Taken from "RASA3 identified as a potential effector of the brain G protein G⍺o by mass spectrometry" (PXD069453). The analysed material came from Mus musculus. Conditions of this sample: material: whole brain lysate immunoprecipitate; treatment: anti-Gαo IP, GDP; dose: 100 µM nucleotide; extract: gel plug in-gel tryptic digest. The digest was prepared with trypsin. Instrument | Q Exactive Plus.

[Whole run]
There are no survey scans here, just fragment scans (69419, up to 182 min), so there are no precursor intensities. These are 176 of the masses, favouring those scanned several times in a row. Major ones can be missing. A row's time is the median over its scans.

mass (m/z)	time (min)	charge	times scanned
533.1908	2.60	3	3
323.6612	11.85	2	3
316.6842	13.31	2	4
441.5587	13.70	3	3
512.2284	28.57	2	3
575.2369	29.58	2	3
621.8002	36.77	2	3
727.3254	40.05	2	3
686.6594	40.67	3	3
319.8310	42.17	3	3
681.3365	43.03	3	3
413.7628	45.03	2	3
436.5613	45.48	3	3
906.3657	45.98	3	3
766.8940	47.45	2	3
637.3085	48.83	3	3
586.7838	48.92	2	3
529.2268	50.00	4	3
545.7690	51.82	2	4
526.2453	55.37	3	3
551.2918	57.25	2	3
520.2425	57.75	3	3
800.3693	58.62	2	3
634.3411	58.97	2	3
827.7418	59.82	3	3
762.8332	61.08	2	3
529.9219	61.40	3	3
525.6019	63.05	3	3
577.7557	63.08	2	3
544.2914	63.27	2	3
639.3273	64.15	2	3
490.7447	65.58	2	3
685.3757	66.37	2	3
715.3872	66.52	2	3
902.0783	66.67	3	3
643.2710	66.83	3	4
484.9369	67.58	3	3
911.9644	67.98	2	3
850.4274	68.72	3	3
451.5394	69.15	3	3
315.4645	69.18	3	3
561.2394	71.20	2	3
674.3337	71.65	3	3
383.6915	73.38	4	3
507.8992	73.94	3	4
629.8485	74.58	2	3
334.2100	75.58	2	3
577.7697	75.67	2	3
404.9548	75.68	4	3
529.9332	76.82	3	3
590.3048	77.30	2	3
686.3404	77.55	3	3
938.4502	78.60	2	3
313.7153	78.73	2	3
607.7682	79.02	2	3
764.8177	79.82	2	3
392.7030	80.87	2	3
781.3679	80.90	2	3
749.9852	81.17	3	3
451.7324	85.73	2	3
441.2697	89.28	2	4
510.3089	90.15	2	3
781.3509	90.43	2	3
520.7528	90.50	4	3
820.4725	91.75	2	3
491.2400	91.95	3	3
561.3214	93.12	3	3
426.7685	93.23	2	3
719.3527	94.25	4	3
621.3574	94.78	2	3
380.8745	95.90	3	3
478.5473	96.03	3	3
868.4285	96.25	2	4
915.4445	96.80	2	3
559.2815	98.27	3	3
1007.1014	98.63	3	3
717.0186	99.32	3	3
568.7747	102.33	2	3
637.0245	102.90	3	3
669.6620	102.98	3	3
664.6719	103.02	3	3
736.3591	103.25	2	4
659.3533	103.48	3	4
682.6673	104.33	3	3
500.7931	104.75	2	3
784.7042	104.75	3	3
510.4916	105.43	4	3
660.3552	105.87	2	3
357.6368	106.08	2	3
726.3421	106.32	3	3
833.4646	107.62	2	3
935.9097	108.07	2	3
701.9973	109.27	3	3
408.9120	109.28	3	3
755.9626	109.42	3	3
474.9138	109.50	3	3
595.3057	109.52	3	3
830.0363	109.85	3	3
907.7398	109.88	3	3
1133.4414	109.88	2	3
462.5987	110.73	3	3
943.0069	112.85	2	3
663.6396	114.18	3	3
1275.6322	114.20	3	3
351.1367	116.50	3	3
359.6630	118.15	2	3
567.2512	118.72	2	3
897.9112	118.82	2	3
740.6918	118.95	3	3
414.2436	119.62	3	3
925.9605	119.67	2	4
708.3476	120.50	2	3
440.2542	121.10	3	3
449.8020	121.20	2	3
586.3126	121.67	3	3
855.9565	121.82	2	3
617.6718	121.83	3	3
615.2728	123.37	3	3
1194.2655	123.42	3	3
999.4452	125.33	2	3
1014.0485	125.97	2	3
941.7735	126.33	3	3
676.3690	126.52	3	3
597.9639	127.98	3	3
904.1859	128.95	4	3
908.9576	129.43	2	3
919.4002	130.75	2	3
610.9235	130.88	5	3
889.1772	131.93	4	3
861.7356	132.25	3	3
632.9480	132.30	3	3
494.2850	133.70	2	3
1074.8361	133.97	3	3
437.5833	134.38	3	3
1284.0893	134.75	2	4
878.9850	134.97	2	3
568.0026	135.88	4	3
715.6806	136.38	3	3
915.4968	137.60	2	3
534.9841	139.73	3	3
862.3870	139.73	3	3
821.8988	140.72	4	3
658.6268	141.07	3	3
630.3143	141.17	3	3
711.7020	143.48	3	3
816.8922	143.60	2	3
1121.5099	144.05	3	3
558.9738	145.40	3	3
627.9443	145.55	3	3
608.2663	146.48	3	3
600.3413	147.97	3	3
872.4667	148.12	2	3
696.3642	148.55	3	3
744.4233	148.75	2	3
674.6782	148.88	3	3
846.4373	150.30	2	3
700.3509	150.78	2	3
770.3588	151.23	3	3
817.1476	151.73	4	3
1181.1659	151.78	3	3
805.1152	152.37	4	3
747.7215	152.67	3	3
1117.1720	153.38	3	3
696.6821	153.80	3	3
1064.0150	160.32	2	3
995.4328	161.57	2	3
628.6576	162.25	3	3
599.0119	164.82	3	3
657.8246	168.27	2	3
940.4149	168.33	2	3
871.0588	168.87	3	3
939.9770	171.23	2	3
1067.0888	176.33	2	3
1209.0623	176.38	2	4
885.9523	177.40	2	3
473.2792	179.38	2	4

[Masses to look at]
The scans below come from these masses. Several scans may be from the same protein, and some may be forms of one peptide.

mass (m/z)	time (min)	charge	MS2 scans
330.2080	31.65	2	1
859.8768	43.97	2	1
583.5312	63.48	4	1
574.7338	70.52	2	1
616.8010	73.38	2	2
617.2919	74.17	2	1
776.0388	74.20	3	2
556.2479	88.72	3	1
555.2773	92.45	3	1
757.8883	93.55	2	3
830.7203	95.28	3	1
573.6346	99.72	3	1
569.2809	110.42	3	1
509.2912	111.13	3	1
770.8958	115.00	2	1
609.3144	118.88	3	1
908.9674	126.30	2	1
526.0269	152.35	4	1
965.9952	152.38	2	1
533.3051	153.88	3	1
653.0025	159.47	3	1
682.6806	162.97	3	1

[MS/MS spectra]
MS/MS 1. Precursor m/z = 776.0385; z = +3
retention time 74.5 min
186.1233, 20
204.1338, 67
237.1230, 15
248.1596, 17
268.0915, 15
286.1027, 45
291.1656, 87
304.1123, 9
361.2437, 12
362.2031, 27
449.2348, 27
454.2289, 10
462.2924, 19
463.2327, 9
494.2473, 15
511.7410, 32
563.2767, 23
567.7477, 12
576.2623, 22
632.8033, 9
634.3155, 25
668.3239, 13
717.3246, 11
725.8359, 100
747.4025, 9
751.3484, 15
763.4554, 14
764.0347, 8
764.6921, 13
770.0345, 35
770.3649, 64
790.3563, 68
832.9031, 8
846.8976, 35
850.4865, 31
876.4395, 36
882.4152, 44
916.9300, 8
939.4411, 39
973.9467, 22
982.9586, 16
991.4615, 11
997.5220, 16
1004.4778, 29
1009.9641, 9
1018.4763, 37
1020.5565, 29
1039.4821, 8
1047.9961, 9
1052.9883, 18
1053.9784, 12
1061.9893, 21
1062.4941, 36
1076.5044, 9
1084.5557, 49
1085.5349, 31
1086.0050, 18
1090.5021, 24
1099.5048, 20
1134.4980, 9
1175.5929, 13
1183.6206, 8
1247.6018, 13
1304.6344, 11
Rank 1: RHAEQERDELADEIANSASGK - 99%
Marked peaks:
ion	m/z
y2 +GK	204.1338
y3 +S	291.1656
y4 +A	362.2031
y5 +S	449.2348
y6 +N	563.2767
y7 +A	634.3155
y8 +I	747.4025
y9 +E	876.4395
y10 +D	991.4615
y11 +A	1062.4941
y12 +L	1175.5929
y13 +E	1304.6344
y17(2+)	916.9300
b4	494.2473
b6 +QE	751.3484
b7(2+) +R	454.2289
b8(2+) +D	511.7410
b9(2+) +E	576.2623
b10(2+) +L	632.8033
b11(2+) +A	668.3239
b12(2+) +D	725.8359
b13(2+) +E	790.3563
b14(2+) +I	846.8976
b15(2+) +A	882.4152
b16(2+) +N	939.4411
b17(2+) +S	982.9586
b18(2+) +A	1018.4763
b19(2+) +S	1061.9893
b20(2+) +G	1090.5021
y2-18	186.1233
y20-18(2+)	1076.5044
b9-17	1134.4980
b9-17(2+)	567.7477
b12-17(2+)	717.3246
b17-18(2+)	973.9467
b18-17(2+)	1009.9641
b19-18(2+)	1052.9883
prec-18(3+)	770.0345
prec-17(3+)	770.3649

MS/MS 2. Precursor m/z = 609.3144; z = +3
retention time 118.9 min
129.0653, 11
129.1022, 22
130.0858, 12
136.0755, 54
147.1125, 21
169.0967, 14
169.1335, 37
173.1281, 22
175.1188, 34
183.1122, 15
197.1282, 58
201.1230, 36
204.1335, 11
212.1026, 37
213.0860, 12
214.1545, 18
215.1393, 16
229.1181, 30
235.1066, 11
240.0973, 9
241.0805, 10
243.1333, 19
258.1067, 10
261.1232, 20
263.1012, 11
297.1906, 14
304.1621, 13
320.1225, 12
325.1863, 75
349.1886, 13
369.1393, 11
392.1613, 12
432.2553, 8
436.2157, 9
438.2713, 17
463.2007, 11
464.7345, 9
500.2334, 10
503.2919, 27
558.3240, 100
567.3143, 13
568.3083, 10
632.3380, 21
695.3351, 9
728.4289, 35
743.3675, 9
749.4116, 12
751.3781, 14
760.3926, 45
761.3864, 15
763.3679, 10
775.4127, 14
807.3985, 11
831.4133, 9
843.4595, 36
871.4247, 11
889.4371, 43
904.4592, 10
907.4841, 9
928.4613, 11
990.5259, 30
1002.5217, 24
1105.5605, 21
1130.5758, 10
Rank 1: [Delta:H(2)C(2)]-IGQLEEQLEQEAKER - 90%
Marked peaks:
ion	m/z
y1 +R	175.1188
y2 +E	304.1621
y3 +K	432.2553
y4 +A	503.2919
y5 +E	632.3380
y6 +Q	760.3926
y7 +E	889.4371
y8 +L	1002.5217
y9 +Q	1130.5758
y12(2+) +LEE	751.3781
b2 +[Delta:H(2)C(2)]-IG	197.1282
b3 +Q	325.1863
b4 +L	438.2713
b5 +E	567.3143
y6-17	743.3675
y7-18	871.4247
y7-18(2+)	436.2157
a2	169.1335
a3	297.1906
int. QLEE	500.2334

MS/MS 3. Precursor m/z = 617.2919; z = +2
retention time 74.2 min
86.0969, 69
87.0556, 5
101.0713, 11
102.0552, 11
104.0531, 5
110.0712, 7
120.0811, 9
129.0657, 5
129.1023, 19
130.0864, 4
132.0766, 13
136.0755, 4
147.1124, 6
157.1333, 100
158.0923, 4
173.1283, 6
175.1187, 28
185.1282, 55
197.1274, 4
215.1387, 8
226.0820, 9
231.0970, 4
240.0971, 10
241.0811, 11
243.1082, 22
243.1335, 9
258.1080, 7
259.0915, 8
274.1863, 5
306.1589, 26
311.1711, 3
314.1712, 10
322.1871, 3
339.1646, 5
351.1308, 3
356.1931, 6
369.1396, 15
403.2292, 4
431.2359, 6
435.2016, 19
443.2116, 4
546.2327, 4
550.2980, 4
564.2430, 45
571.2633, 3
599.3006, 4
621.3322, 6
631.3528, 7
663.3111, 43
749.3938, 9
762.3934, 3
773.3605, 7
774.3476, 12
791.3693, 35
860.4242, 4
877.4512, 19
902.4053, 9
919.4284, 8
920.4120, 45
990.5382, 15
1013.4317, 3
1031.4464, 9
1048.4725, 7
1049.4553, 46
Rank 1: ALEQ[Deamidated]QVEEMR - 99%
Marked peaks:
ion	m/z
y1 +R	175.1187
y2 +M	306.1589
y3 +E	435.2016
y4 +E	564.2430
y5 +V	663.3111
y6 +Q	791.3693
y7 +Q[Deamidated]	920.4120
y8 +E	1049.4553
b2 +AL	185.1282
b3 +E	314.1712
b4 +Q[Deamidated]	443.2116
y1-17	158.0923
y4-18	546.2327
y6-18	773.3605
y6-17	774.3476
y7-18	902.4053
y8-18	1031.4464
a2	157.1333
int. LE-28	215.1387
int. EQ[Deamidated]-28	231.0970
int. EQ[Deamidated]-18	241.0811
int. LE	243.1335
int. Q[Deamidated]Q	258.1080
int. EQ[Deamidated]	259.0915
immonium L/I	86.0969
immonium Q	101.0713
immonium E	102.0552
immonium M	104.0531

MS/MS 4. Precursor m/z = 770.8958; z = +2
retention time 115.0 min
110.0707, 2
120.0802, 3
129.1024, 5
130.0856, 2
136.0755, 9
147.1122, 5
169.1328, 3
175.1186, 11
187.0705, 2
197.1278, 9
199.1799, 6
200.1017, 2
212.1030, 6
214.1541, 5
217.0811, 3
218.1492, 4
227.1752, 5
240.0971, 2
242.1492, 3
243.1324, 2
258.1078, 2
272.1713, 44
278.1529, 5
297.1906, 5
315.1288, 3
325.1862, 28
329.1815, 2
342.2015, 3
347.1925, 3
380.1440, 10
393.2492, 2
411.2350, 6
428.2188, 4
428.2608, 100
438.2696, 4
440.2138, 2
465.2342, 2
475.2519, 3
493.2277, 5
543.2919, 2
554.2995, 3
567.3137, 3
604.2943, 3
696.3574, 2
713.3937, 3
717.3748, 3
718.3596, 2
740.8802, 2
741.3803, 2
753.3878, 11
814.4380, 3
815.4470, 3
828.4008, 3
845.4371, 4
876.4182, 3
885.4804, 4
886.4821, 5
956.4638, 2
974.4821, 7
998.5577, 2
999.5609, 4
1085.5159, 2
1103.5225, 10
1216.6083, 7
Relative to scan 2, this peptide measures about 285.14 Da lighter. Shared peaks include that scan's b2, b3, b4 and b5. Shifted by that mass: scan 2's y3 to 147.1122 (y1 here), y4 to 218.1492 (y2 here), y5 to 347.1925 (y3 here), y6 to 475.2519 (y4 here), y7 to 604.2943 (y5 here).
Rank 1: [Delta:H(2)C(2)]-IGQLEEQLEQEAK - 90%
Marked peaks:
ion	m/z
y1 +K	147.1122
y2 +A	218.1492
y3 +E	347.1925
y4 +Q	475.2519
y5 +E	604.2943
y6 +L	717.3748
y7 +Q	845.4371
y8 +E	974.4821
y9 +E	1103.5225
y10 +L	1216.6083
b2 +[Delta:H(2)C(2)]-IG	197.1278
b3 +Q	325.1862
b4 +L	438.2696
b5 +E	567.3137
b6 +E	696.3574
y1-18	129.1024
y1-17	130.0856
y3-18	329.1815
y7-17	828.4008
y8-18	956.4638
y9-18	1085.5159
a2	169.1328
a3	297.1906

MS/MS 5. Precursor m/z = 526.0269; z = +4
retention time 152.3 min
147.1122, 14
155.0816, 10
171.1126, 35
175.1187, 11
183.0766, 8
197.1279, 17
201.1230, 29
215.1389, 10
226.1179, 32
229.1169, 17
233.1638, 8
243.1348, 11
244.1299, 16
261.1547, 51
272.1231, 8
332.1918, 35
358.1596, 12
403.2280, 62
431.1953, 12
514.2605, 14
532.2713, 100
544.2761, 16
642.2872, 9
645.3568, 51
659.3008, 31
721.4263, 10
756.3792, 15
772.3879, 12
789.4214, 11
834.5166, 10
Rank 1: [Acetyl]-KMEIDLKDLEAQIEAANK - 90%
Marked peaks:
ion	m/z
y1 +K	147.1122
y2 +N	261.1547
y3 +A	332.1918
y4 +A	403.2280
y5 +E	532.2713
y6 +I	645.3568
b1 +[Acetyl]-K	171.1126
b3 +ME	431.1953
b4 +I	544.2761
b5 +D	659.3008
b6 +L	772.3879
y2-17	244.1299
y5-18	514.2605
y7-17	756.3792
int. ID-28	201.1230
int. EI-28	215.1389
int. ID	229.1169
int. EI	243.1348
int. EAA	272.1231
int. EID	358.1596

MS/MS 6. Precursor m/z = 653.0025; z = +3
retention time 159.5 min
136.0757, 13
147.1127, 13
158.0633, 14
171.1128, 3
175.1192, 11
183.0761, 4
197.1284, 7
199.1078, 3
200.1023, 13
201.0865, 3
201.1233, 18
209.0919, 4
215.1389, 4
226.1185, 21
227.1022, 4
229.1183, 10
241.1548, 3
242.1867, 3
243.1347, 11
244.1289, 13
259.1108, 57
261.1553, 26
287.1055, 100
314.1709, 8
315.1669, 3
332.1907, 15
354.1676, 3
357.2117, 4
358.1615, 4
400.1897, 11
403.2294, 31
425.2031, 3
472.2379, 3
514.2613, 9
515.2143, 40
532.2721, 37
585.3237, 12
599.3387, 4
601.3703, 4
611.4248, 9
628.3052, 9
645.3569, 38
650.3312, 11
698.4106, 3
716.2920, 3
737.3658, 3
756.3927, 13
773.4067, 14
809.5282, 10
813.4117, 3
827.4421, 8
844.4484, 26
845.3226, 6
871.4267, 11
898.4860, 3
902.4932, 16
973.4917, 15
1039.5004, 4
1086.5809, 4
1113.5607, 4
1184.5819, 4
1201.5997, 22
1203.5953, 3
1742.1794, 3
Compared with scan 5, the neutral mass is about 144.09 Da lighter. Shared peaks include that scan's y1, y2, y3, y4, y5 and y6. Moved by the same mass: scan 5's b3 to 287.1055 (b2 here), b4 to 400.1897 (b3 here), b5 to 515.2143 (b4 here), b6 to 628.3052 (b5 here).
Rank 1: [Delta:H(2)C(2)]-MEIDLKDLEAQIEAANK - 90%
Marked peaks:
ion	m/z
y1 +K	147.1127
y2 +N	261.1553
y3 +A	332.1907
y4 +A	403.2294
y5 +E	532.2721
y6 +I	645.3569
y7 +Q	773.4067
y8 +A	844.4484
y9 +E	973.4917
y10 +L	1086.5809
y11 +D	1201.5997
b1 +[Delta:H(2)C(2)]-M	158.0633
b2 +E	287.1055
b3 +I	400.1897
b4 +D	515.2143
b5 +L	628.3052
b6 +K	756.3927
b7 +D	871.4267
b9 +LE	1113.5607
b10 +A	1184.5819
b14(2+)	813.4117
y2-17	244.1289
y3-17	315.1669
y5-18	514.2613
y6-18(2+)	314.1709
a2	259.1108
int. EA-18	183.0761
int. AQ	200.1023
int. EA	201.0865
int. ID-28	201.1233
int. EI-28	215.1389
int. ID	229.1183
int. LK	242.1867
int. EI	243.1347
int. DLK	357.2117
int. EID	358.1615
int. DLKD	472.2379

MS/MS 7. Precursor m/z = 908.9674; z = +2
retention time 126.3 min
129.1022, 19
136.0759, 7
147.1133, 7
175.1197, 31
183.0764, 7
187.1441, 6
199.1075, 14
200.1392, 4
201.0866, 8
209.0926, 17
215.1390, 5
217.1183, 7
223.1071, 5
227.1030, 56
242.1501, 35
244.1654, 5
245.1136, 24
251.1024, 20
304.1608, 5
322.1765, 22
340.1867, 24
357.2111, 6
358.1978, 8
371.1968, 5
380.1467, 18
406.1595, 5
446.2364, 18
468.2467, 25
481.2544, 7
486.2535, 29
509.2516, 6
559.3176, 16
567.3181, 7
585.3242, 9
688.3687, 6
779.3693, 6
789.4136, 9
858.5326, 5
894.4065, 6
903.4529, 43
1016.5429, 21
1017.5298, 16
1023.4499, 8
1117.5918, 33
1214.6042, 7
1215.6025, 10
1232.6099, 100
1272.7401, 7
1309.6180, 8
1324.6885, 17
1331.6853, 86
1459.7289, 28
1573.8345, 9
Rank 1: [Acetyl]-TTLQVDTLNTELAAER - 80%
Marked peaks:
ion	m/z
y1 +R	175.1197
y2 +E	304.1608
y4 +AA	446.2364
y5 +L	559.3176
y6 +E	688.3687
y7 +T	789.4136
y8 +N	903.4529
y9 +L	1016.5429
y10 +T	1117.5918
y11 +D	1232.6099
y12 +V	1331.6853
y13 +Q	1459.7289
b2 +[Acetyl]-TT	245.1136
b3 +L	358.1978
b4 +Q	486.2535
b5 +V	585.3242
y11-18	1214.6042
y11-17	1215.6025
b2-18	227.1030
b3-18	340.1867
b4-18	468.2467
b5-18	567.3181
a2	217.1183
int. AE-18	183.0764
int. TL-28	187.1441
int. AE	201.0866
int. TL	215.1390
int. LQ	242.1501

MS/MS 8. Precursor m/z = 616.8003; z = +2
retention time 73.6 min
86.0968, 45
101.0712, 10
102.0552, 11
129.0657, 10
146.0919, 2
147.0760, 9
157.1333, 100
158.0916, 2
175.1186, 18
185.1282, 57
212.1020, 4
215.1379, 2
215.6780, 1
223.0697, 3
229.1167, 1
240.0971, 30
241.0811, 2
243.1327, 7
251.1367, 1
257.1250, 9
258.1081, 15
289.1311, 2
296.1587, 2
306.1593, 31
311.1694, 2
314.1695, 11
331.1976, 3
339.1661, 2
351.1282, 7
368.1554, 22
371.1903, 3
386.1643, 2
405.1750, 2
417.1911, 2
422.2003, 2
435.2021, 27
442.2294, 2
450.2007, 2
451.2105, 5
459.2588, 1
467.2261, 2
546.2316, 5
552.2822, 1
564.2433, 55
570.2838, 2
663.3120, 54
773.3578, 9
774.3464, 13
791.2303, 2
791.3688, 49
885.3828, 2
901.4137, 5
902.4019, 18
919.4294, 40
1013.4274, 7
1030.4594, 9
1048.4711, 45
Relative to scan 3, this peptide measures about 0.98 Da lighter. Recurring here: scan 3's b2, b3, y1, y2, y3, y4, y5 and y6. Shifted by that mass: that scan's b4 to 442.2294, y7 to 919.4294, y8 to 1048.4711.
Rank 1: ALEQQVEEMR - 99%
Marked peaks:
ion	m/z
y1 +R	175.1186
y2 +M	306.1593
y3 +E	435.2021
y4 +E	564.2433
y5 +V	663.3120
y6 +Q	791.3688
y7 +Q	919.4294
y8 +E	1048.4711
b2 +AL	185.1282
b3 +E	314.1695
b4 +Q	442.2294
b5 +Q	570.2838
y1-17	158.0916
y2-17	289.1311
y3-18	417.1911
y4-18	546.2316
y6-18	773.3578
y6-17	774.3464
y7-18	901.4137
y7-17	902.4019
y7-18(2+)	451.2105
y8-18	1030.4594
b3-18	296.1587
b5-18	552.2822
a2	157.1333
int. LE-28	215.1379
int. VE	229.1167
int. EQ-18	240.0971
int. LE	243.1327
int. QQ	257.1250
int. EQ	258.1081
int. EQQ-18	368.1554
int. LEQ	371.1903
int. EQQ	386.1643
immonium L/I	86.0968
immonium Q	101.0712
immonium E	102.0552

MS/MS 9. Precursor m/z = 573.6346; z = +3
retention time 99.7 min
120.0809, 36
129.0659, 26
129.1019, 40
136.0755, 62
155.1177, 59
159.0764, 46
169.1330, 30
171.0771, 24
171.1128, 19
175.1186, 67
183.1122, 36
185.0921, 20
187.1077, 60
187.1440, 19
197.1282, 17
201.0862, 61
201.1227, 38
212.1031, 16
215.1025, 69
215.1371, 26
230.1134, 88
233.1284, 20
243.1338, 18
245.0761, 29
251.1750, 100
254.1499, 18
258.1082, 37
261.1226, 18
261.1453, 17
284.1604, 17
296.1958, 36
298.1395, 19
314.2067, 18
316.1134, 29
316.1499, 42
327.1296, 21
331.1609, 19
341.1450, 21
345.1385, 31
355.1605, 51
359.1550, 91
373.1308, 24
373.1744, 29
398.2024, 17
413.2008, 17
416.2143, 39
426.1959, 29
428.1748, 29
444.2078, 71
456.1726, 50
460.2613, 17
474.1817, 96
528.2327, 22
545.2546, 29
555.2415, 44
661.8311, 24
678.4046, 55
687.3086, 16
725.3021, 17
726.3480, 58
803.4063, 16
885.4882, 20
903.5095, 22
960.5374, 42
Rank 1: [Delta:H(2)C(2)]-LKEIFMQVEDERR - 35%
Marked peaks:
ion	m/z
y1 +R	175.1186
y3 +ER	460.2613
y6 +VED	803.4063
y10(2+)	661.8311
y11(2+) +E	726.3480
y5-17	687.3086
b2-17	251.1750
immonium F	120.0809

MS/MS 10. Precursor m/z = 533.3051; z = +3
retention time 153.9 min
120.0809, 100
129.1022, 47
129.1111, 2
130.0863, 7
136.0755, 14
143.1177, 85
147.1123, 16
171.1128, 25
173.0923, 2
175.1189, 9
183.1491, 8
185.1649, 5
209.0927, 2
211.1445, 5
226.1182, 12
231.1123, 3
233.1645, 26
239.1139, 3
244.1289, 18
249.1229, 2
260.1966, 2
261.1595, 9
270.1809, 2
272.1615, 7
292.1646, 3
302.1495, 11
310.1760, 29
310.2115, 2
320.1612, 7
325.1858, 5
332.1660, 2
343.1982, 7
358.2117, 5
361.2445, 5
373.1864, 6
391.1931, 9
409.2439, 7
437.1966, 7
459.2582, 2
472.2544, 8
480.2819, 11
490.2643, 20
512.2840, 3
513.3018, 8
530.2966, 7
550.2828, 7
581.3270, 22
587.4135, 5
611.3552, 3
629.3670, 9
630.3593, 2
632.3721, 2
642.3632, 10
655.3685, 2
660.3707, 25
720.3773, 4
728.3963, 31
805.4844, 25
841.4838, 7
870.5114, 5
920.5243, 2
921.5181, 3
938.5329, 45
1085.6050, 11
Rank 1: GLVDKFPLFTAVYK - 99%
Marked peaks:
ion	m/z
y1 +K	147.1123
y2 +Y	310.1760
y3 +V	409.2439
y4 +A	480.2819
y5 +T	581.3270
y6 +F	728.3963
y7 +L	841.4838
y8 +P	938.5329
y9 +F	1085.6050
b2 +GL	171.1128
b3 +V	270.1809
b5 +DK	513.3018
b6 +F	660.3707
b8 +PL	870.5114
y1-18	129.1022
y1-17	130.0863
y2-18	292.1646
y8-18	920.5243
b6-18	642.3632
a2	143.1177
a6	632.3721
int. TA	173.0923
int. PL-28	183.1491
int. PL	211.1445
int. FT-18	231.1123
int. LF-28	233.1645
int. DK	244.1289
int. FT	249.1229
int. LF	261.1595
int. TAV	272.1615
int. FTA-18	302.1495
int. FTA	320.1612
int. VDK	343.1982
int. FPL	358.2117
int. PLFT	459.2582
int. VDKF	490.2643
int. PLFTA	530.2966
int. PLFTAV	629.3670
immonium F	120.0809
immonium Y	136.0755

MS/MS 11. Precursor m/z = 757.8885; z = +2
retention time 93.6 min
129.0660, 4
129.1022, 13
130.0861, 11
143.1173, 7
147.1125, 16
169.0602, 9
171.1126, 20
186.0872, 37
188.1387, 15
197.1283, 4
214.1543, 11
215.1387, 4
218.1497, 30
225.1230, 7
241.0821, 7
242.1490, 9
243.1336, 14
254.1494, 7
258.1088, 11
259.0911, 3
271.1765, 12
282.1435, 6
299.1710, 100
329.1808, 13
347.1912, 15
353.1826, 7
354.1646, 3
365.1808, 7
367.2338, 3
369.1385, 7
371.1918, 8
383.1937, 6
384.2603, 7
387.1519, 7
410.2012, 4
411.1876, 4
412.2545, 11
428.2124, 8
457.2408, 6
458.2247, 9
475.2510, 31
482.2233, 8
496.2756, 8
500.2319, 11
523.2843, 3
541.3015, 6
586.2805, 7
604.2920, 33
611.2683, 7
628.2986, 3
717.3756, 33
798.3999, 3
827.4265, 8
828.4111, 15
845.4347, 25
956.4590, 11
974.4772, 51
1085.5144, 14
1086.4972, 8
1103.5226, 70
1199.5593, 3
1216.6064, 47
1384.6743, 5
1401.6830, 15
Compared with scan 4, the neutral mass is about 26.01 Da lighter. The peaks in common include that scan's y3, y4, y5, y6, y7, y8, y9 and y10. Moved by the same mass: that scan's b2 to 171.1126, b3 to 299.1710, b4 to 412.2545, b5 to 541.3015.
Rank 1: IGQLEEQLEQEAK - 99%
Marked peaks:
ion	m/z
y1 +K	147.1125
y2 +A	218.1497
y3 +E	347.1912
y4 +Q	475.2510
y5 +E	604.2920
y6 +L	717.3756
y7 +Q	845.4347
y8 +E	974.4772
y9 +E	1103.5226
y10 +L	1216.6064
y12 +GQ	1401.6830
b2 +IG	171.1126
b3 +Q	299.1710
b4 +L	412.2545
b5 +E	541.3015
b7 +EQ	798.3999
y1-18	129.1022
y1-17	130.0861
y3-18	329.1808
y4-18	457.2408
y4-17	458.2247
y5-18	586.2805
y7-18	827.4265
y7-17	828.4111
y8-18	956.4590
y9-18	1085.5144
y9-17	1086.4972
b3-17	282.1435
b5-18	523.2843
a2	143.1173
a3	271.1765
a4	384.2603
int. GQ	186.0872
int. QL-28	214.1543
int. LE-28	215.1387
int. LE-18	225.1230
int. EE-18	241.0821
int. QL	242.1490
int. LE	243.1336
int. EQ	258.1088
int. EE	259.0911
int. QLE-18	353.1826
int. EEQ-18	369.1385
int. QLE	371.1918
int. EEQ	387.1519
int. GQLE	428.2124
int. QLEE	500.2319

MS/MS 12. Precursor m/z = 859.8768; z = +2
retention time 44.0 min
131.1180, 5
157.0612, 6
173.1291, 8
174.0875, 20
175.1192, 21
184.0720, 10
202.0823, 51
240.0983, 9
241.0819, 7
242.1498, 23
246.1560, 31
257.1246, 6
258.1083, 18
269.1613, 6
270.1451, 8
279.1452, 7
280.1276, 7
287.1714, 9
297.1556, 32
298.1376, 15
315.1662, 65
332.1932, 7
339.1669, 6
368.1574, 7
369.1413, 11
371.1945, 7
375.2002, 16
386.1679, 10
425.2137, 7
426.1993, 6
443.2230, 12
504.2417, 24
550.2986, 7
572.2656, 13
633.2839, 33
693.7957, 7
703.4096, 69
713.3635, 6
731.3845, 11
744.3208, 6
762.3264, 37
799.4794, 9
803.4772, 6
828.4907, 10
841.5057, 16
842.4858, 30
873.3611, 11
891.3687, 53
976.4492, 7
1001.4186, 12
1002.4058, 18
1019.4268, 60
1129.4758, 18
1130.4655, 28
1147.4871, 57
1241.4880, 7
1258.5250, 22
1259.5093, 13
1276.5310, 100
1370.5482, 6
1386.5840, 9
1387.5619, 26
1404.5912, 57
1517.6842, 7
Rank 1: NSLQEQQEEEEEAR - 99%
Marked peaks:
ion	m/z
y1 +R	175.1192
y2 +A	246.1560
y3 +E	375.2002
y4 +E	504.2417
y5 +E	633.2839
y6 +E	762.3264
y7 +E	891.3687
y8 +Q	1019.4268
y9 +Q	1147.4871
y10 +E	1276.5310
y11 +Q	1404.5912
y12 +L	1517.6842
b2 +NS	202.0823
b3 +L	315.1662
b4 +Q	443.2230
b5 +E	572.2656
y6-18	744.3208
y7-18	873.3611
y8-18	1001.4186
y8-17	1002.4058
y9-18	1129.4758
y9-17	1130.4655
y10-18	1258.5250
y10-17	1259.5093
y11-18	1386.5840
y11-17	1387.5619
y11-18(2+)	693.7957
b2-18	184.0720
b3-18	297.1556
b3-17	298.1376
b4-18	425.2137
b4-17	426.1993
a2	174.0875
a3	287.1714
int. QE-18	240.0983
int. LQ	242.1498
int. QQ	257.1246
int. QE	258.1083
int. QEQ-18	368.1574
int. LQE	371.1945
int. QEQ	386.1679

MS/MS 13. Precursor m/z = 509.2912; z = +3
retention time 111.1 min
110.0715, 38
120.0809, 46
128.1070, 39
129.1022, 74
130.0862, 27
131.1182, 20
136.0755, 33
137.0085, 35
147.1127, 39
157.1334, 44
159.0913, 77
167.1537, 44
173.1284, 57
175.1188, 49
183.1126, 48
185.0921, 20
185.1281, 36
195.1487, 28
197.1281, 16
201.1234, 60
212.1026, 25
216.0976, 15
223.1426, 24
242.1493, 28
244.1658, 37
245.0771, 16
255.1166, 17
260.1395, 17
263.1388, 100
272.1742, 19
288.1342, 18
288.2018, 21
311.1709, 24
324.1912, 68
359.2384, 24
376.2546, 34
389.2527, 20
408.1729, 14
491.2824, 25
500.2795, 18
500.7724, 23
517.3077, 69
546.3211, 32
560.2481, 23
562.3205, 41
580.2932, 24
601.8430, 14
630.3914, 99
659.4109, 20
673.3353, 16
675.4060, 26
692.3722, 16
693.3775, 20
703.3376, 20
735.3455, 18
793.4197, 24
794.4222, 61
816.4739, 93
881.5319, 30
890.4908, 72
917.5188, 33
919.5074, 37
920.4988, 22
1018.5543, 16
Rank 1: [Gln->pyro-Glu]-QVLALQSQLADTKK - 99%
Marked peaks:
ion	m/z
y1 +K	147.1127
y3 +TK	376.2546
y4 +D	491.2824
y5 +A	562.3205
y6 +L	675.4060
y8 +SQ	890.4908
y9 +Q	1018.5543
y11(2+) +AL	601.8430
b3 +[Gln->pyro-Glu]-QVL	324.1912
y1-18	129.1022
y1-17	130.0862
y9-18(2+)	500.7724
a2	183.1126

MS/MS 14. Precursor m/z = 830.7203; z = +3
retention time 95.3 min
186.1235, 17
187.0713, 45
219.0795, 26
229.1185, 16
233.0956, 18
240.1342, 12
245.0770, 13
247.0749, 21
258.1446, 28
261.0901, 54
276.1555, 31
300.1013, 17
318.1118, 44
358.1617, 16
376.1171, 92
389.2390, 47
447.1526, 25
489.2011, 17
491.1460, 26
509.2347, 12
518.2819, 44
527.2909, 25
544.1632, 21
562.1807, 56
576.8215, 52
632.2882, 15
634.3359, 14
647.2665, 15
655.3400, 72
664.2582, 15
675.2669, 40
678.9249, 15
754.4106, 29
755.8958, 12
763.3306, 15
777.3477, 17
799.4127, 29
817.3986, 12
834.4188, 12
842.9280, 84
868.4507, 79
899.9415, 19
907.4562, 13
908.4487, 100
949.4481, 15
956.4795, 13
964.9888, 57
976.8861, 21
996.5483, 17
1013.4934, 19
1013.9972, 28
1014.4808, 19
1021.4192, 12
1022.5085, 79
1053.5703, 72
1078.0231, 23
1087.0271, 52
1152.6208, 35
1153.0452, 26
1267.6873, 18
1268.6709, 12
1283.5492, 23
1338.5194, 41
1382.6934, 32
Rank 1: ADMEDLMSSKDDVGKNVHELEK - 99%
Marked peaks:
ion	m/z
y2 +EK	276.1555
y3 +L	389.2390
y4 +E	518.2819
y5 +H	655.3400
y6 +V	754.4106
y7 +N	868.4507
y8 +K	996.5483
y9 +G	1053.5703
y9(2+)	527.2909
y10(2+) +V	576.8215
y11(2+) +D	634.3359
y12 +D	1382.6934
y13(2+) +K	755.8958
y14(2+) +S	799.4127
y15(2+) +S	842.9280
y16(2+) +M	908.4487
y17(2+) +L	964.9888
y18(2+) +D	1022.5085
y19(2+) +E	1087.0271
b2 +AD	187.0713
b3 +M	318.1118
b4 +E	447.1526
b5 +D	562.1807
b6 +L	675.2669
b12	1338.5194
y2-18	258.1446
y15-17(2+)	834.4188
y16-17(2+)	899.9415
y17-17(2+)	956.4795
y18-18(2+)	1013.4934
y18-17(2+)	1013.9972
y19-18(2+)	1078.0231
b3-18	300.1013
a6	647.2665
int. GK	186.1235
int. MS	219.0795
int. DL	229.1185
int. ME-28	233.0956
int. ED	245.0770
int. DM	247.0749
int. ME	261.0901
int. EDL	358.1617
int. DME	376.1171
int. MEDL	489.2011
int. DMED	491.1460
int. HELE	509.2347

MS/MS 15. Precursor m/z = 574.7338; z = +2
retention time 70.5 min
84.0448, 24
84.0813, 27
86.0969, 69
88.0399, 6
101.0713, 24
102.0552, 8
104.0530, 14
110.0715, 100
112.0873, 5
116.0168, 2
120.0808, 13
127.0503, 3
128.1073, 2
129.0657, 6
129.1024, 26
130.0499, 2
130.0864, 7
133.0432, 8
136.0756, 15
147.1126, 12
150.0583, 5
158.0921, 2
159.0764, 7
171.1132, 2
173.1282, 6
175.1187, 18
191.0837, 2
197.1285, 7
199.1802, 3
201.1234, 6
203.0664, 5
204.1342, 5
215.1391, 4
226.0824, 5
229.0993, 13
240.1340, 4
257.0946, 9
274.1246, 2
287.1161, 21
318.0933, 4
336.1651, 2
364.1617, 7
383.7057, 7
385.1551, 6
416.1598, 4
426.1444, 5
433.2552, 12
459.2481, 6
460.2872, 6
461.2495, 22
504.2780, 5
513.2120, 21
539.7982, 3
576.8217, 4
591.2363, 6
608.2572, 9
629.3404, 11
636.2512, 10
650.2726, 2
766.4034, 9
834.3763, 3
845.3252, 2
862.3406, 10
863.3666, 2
Rank 1: C[Pyro-carbamidomethyl]LQNHPEHM - 75%
Marked peaks:
ion	m/z
y1 +M	150.0583
y2 +H	287.1161
y3 +E	416.1598
y4 +P	513.2120
y5 +H	650.2726
b2 +C[Pyro-carbamidomethyl]L	257.0946
b3 +Q	385.1551
b5 +NH	636.2512
b7 +PE	862.3406
b7-17	845.3252
a1	116.0168
a2	229.0993
a5	608.2572
int. HPE	364.1617
immonium E-18	84.0448
immonium L/I	86.0969
immonium Q	101.0713
immonium E	102.0552
immonium M	104.0530
immonium H	110.0715

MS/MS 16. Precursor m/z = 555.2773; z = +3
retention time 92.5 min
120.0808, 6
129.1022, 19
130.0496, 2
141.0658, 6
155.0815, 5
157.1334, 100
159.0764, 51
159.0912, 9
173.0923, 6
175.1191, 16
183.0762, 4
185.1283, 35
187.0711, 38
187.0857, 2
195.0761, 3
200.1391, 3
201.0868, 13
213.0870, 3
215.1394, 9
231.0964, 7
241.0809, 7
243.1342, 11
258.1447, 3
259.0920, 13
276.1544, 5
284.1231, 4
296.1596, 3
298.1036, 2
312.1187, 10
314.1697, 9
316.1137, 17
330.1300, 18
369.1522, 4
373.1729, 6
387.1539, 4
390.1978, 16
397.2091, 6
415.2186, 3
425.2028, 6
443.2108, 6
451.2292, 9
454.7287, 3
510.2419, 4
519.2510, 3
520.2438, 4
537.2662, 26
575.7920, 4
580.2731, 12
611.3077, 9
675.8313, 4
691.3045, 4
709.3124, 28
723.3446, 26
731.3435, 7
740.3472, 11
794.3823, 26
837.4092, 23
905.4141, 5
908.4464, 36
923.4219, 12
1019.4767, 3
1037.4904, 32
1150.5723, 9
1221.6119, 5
Rank 1: ALEEALEAKEEFER - 99%
Marked peaks:
ion	m/z
y1 +R	175.1191
y3 +FE	451.2292
y4 +E	580.2731
y5 +E	709.3124
y6 +K	837.4092
y7 +A	908.4464
y7(2+)	454.7287
y8 +E	1037.4904
y8(2+)	519.2510
y9 +L	1150.5723
y9(2+)	575.7920
y10 +A	1221.6119
y10(2+)	611.3077
y11(2+) +E	675.8313
y12(2+) +E	740.3472
b2 +AL	185.1283
b3 +E	314.1697
b4 +E	443.2108
y5-18	691.3045
y8-18	1019.4767
y8-18(2+)	510.2419
y12-18(2+)	731.3435
b3-18	296.1596
b4-18	425.2028
a2	157.1334
a4	415.2186
int. EA-28	173.0923
int. EA-18	183.0762
int. AK	200.1391
int. EA	201.0868
int. LE-28	215.1394
int. EE-28	231.0964
int. EE-18	241.0809
int. LE	243.1342
int. KE	258.1447
int. EE	259.0920
int. EEA-18	312.1187
int. EEA	330.1300
immonium F	120.0808

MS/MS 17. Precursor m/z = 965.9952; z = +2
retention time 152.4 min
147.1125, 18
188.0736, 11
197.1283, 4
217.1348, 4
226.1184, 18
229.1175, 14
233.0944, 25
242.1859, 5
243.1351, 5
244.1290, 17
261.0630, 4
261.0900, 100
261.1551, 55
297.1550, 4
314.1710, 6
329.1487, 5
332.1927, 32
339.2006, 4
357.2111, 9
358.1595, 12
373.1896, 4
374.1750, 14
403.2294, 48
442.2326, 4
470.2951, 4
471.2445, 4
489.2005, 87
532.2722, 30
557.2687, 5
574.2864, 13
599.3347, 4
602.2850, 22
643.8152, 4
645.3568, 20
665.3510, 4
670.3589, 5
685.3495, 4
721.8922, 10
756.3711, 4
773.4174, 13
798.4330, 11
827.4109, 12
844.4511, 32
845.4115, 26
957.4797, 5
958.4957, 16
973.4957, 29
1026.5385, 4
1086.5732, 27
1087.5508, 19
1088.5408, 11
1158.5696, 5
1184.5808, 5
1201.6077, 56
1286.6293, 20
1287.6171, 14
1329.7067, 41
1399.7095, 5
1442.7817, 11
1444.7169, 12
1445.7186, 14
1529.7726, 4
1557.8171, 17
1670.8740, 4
Relative to scan 6, the neutral mass is about 26.01 Da lighter. The peaks in common include scan 6's y4, y5, y6, y7, y8, y9, y10 and y11. Shifted by that mass: that scan's b2 to 261.0900, b3 to 374.1750, b4 to 489.2005, b5 to 602.2850, b7 to 845.4115.
Rank 1: MEIDLKDLEAQIEAANK - 99%
Marked peaks:
ion	m/z
y1 +K	147.1125
y2 +N	261.1551
y3 +A	332.1927
y4 +A	403.2294
y5 +E	532.2722
y6 +I	645.3568
y7 +Q	773.4174
y8 +A	844.4511
y9 +E	973.4957
y10 +L	1086.5732
y11 +D	1201.6077
y12 +K	1329.7067
y12(2+)	665.3510
y13 +L	1442.7817
y13(2+)	721.8922
y14 +D	1557.8171
y15 +I	1670.8740
b2 +ME	261.0900
b3 +I	374.1750
b4 +D	489.2005
b5 +L	602.2850
b7 +KD	845.4115
b8 +L	958.4957
b10 +EA	1158.5696
b11 +Q	1286.6293
b11(2+)	643.8152
b12 +I	1399.7095
y2-17	244.1290
y11-17	1184.5808
b13-17(2+)	756.3711
a2	233.0944
a5	574.2864
prec-17(2+)	957.4797
int. ID	229.1175
int. LK	242.1859
int. EI	243.1351
int. LEA	314.1710
int. DLK	357.2111
int. EID	358.1595
int. LEAQ	442.2326
int. IDLK	470.2951
int. EIDL	471.2445

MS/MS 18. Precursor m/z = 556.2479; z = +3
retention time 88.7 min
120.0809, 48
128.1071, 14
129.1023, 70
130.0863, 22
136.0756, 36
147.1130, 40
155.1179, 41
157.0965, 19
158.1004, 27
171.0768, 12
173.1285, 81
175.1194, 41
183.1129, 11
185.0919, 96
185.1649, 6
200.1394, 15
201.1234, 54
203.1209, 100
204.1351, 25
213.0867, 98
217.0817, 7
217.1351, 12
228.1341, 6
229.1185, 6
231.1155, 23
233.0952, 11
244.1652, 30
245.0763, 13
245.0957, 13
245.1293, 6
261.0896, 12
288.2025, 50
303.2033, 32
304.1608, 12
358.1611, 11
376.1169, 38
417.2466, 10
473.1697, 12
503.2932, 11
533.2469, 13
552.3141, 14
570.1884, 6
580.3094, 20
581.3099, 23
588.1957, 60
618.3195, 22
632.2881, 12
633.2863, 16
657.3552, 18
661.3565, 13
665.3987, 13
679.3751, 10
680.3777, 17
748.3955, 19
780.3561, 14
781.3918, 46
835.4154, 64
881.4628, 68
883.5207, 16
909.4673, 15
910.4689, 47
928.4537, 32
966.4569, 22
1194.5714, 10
Rank 1: [Delta:H(2)C(2)]-ADMEDLMSSKDDVGK - 85%
Marked peaks:
ion	m/z
y1 +K	147.1130
y2 +G	204.1351
y3 +V	303.2033
y6 +KDD	661.3565
y7 +S	748.3955
y8 +S	835.4154
y9 +M	966.4569
y11 +DL	1194.5714
b2 +[Delta:H(2)C(2)]-AD	213.0867
b4 +ME	473.1697
b5 +D	588.1957
y1-18	129.1023
y1-17	130.0863
b5-18	570.1884
a2	185.0919
int. EDL	358.1611
int. DME	376.1169

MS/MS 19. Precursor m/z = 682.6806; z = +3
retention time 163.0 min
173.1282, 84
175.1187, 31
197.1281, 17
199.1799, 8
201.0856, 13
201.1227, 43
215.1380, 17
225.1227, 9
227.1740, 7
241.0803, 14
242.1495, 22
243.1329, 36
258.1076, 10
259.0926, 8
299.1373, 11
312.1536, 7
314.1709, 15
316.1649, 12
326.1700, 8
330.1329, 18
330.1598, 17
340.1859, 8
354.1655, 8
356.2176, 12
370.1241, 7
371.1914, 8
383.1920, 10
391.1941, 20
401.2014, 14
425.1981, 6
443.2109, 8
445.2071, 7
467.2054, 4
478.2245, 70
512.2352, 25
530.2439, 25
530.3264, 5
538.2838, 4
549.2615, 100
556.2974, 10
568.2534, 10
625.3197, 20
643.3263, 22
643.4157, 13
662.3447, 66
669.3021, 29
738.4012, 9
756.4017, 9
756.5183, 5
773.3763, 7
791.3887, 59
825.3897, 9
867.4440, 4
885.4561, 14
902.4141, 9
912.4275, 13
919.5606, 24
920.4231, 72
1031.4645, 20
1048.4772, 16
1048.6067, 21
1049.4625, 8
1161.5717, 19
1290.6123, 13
Rank 1: SLEAEILQ[Deamidated]LQEELASSER - 99%
Marked peaks:
ion	m/z
y1 +R	175.1187
y3 +SE	391.1941
y4 +S	478.2245
y5 +A	549.2615
y6 +L	662.3447
y7 +E	791.3887
y8 +E	920.4231
y9 +Q	1048.4772
y10 +L	1161.5717
y11 +Q[Deamidated]	1290.6123
b2 +SL	201.1227
b3 +E	330.1598
b4 +A	401.2014
b5 +E	530.2439
b6 +I	643.3263
b7 +L	756.4017
b8 +Q[Deamidated]	885.4561
y7-18	773.3763
y8-18	902.4141
y9-17	1031.4645
b3-18	312.1536
b4-18	383.1920
b5-18	512.2352
b6-18	625.3197
b7-18	738.4012
b8-18	867.4440
a2	173.1282
int. IL-28	199.1799
int. EA	201.0856
int. LE-28	215.1380
int. LE-18	225.1227
int. IL	227.1740
int. EE-18	241.0803
int. LQ	242.1495
int. LE	243.1329
int. QE	258.1076
int. EE	259.0926
int. LEA	314.1709
int. EIL	356.2176
int. Q[Deamidated]LQ	371.1914
int. LEAE	443.2109

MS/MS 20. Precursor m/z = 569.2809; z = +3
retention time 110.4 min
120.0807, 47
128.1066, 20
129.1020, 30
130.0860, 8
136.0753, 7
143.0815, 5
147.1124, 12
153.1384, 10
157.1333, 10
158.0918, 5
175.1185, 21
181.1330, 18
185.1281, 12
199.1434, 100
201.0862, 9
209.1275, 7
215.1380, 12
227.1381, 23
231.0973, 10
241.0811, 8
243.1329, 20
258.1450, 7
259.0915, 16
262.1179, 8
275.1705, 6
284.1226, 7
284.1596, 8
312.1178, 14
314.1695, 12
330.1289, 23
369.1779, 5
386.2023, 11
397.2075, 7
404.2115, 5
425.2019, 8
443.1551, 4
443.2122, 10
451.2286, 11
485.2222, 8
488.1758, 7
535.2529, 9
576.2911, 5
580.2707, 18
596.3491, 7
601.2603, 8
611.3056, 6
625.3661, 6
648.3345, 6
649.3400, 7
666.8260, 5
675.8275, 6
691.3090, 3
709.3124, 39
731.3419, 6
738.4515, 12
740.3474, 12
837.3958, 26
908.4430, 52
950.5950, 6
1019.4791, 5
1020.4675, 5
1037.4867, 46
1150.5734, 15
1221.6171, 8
Against scan 16, the neutral mass is about 42.01 Da heavier. Recurring here: scan 16's y5, y7, y8, y9, y10, y10(2+), y11(2+) and y12(2+). Moved by the same mass: that scan's b2 to 227.1381, b4 to 485.2222.
Rank 1: [Acetyl]-ALEEALEAKEEFER - 75%
Marked peaks:
ion	m/z
y1 +R	175.1185
y3 +FE	451.2286
y4 +E	580.2707
y5 +E	709.3124
y7 +AK	908.4430
y8 +E	1037.4867
y9 +L	1150.5734
y10 +A	1221.6171
y10(2+)	611.3056
y11(2+) +E	675.8275
y12(2+) +E	740.3474
b2 +[Acetyl]-AL	227.1381
b4 +EE	485.2222
y1-17	158.0918
y8-18	1019.4791
y8-17	1020.4675
y11-18(2+)	666.8260
y12-18(2+)	731.3419
b2-18	209.1275
a2	199.1434
int. AL-28	157.1333
int. AL	185.1281
int. EA	201.0862
int. LE-28	215.1380
int. EE-28	231.0973
int. EE-18	241.0811
int. LE	243.1329
int. KE	258.1450
int. EE	259.0915
int. EEA-18	312.1178
int. EAL	314.1695
int. EEA	330.1289
int. LEEA	443.2122
immonium F	120.0807

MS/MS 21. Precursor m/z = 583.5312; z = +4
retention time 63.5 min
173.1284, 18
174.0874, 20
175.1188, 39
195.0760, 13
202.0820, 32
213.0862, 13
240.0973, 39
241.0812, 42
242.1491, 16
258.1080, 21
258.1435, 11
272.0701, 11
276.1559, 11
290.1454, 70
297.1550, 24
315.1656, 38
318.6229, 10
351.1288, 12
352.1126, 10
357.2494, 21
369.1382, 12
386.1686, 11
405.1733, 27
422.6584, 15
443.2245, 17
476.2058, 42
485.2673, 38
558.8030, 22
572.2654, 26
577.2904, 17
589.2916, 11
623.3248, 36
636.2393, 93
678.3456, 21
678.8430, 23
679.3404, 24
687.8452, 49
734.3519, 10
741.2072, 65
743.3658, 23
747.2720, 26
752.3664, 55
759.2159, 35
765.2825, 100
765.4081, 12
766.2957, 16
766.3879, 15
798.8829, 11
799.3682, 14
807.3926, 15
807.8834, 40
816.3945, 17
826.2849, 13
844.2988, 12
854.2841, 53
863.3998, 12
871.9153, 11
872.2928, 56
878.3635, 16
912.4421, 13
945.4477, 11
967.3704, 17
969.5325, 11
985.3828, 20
Compared with scan 12, the neutral mass is about 612.36 Da heavier. The peaks in common include that scan's b2, b3, b4 and b5.
Rank 1: NSLQEQQEEEEEARKNLEK - 99%
Marked peaks:
ion	m/z
y2 +EK	276.1559
y9(2+)	558.8030
y10(2+) +E	623.3248
y11(2+) +E	687.8452
y12(2+) +E	752.3664
y13(2+) +Q	816.3945
b2 +NS	202.0820
b3 +L	315.1656
b4 +Q	443.2245
b5 +E	572.2654
y2-18	258.1435
y4-18	485.2673
y11-18(2+)	678.8430
y12-18(2+)	743.3658
y13-18(2+)	807.3926
y13-17(2+)	807.8834
y14-17(2+)	871.9153
b3-18	297.1550
a2	174.0874
int. QEQ	386.1686
y11-18(2+)+i	679.3404
Looks chimeric with: EC[Carbamidomethyl]C[Carbamidomethyl]HGDLLEC[Carbamidomethyl]ADDR, charge 3, m/z 583.89; its peaks: y1 175.1188, y2 290.1454, y3 405.1733, y4 476.2058, y5 636.2393, b6 759.2159, y6 765.2825, y7 878.3635, b8 985.3828

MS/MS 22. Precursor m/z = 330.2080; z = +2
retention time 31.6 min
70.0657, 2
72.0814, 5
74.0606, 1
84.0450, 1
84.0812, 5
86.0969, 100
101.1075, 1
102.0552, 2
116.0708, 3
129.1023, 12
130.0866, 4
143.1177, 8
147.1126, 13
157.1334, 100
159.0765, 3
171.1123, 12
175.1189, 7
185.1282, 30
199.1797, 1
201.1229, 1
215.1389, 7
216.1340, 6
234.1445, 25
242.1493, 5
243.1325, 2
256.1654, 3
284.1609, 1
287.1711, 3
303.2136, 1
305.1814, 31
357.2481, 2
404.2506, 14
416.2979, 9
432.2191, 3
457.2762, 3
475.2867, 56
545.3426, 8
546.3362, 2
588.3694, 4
Rank 1: ALAVASK - 99%
Marked peaks:
ion	m/z
y1 +K	147.1126
y2 +S	234.1445
y3 +A	305.1814
y4 +V	404.2506
y5 +A	475.2867
y6 +L	588.3694
b2 +AL	185.1282
b3 +A	256.1654
y1-18	129.1023
y1-17	130.0866
y2-18	216.1340
y3-18	287.1711
y5-18	457.2762
a2	157.1334
int. AV-28	143.1177
int. AS	159.0765
int. AV	171.1123
int. AVA	242.1493
immonium V	72.0814
immonium K-17	84.0812
immonium L/I	86.0969
immonium K	101.1075

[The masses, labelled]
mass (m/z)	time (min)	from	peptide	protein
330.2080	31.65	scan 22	ALAVASK	Myh10 (or a close relative)
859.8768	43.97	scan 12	NSLQEQQEEEEEAR	Myh10
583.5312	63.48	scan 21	NSLQEQQEEEEEARKNLEK	Myh10
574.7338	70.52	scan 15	C[Pyro-carbamidomethyl]LQNHPEHM (uncertain)	Gpd1, if the peptide is right
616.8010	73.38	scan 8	ALEQQVEEMR	Myh10
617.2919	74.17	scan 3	ALEQ[Deamidated]QVEEMR	Myh10
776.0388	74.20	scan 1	RHAEQERDELADEIANSASGK	Myh10
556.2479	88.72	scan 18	[Delta:H(2)C(2)]-ADMEDLMSSKDDVGK	Myh10
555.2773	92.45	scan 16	ALEEALEAKEEFER	Myh10
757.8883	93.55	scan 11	IGQLEEQLEQEAK	Myh10
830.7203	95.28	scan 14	ADMEDLMSSKDDVGKNVHELEK	Myh10
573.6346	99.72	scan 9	[Delta:H(2)C(2)]-LKEIFMQVEDERR (only a guess)	Myh10, if the peptide is right
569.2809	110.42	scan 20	[Acetyl]-ALEEALEAKEEFER (uncertain)	Myh10, if the peptide is right
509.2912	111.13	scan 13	[Gln->pyro-Glu]-QVLALQSQLADTKK	Myh10
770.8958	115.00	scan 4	[Delta:H(2)C(2)]-IGQLEEQLEQEAK	Myh10
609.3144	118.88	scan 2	[Delta:H(2)C(2)]-IGQLEEQLEQEAKER	Myh10
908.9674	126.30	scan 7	[Acetyl]-TTLQVDTLNTELAAER (uncertain)	Myh10, if the peptide is right
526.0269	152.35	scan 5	[Acetyl]-KMEIDLKDLEAQIEAANK	Myh10
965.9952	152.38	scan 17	MEIDLKDLEAQIEAANK	Myh10
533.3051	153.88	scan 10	GLVDKFPLFTAVYK	Gpd1
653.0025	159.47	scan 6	[Delta:H(2)C(2)]-MEIDLKDLEAQIEAANK	Myh10
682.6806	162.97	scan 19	SLEAEILQ[Deamidated]LQEELASSER	Myh10

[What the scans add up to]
- Scans 1, 2, 3, 4, 5, 6, 8, 11, 12, 13, 14, 16, 17, 18, 19, 21 and 22: 14 peptides of Myosin-10 (Myh10, Q61879). These scans cover residues 1346-1378, 1491-1504, 1511-1532, 1536-1545, 1613-1619, 1621-1638, 1684-1701, 1704-1724 and 1823-1837 of its 1976 residues. 1 of the peptides could also come from a close relative. Scans 7, 9 and 20 may belong here too.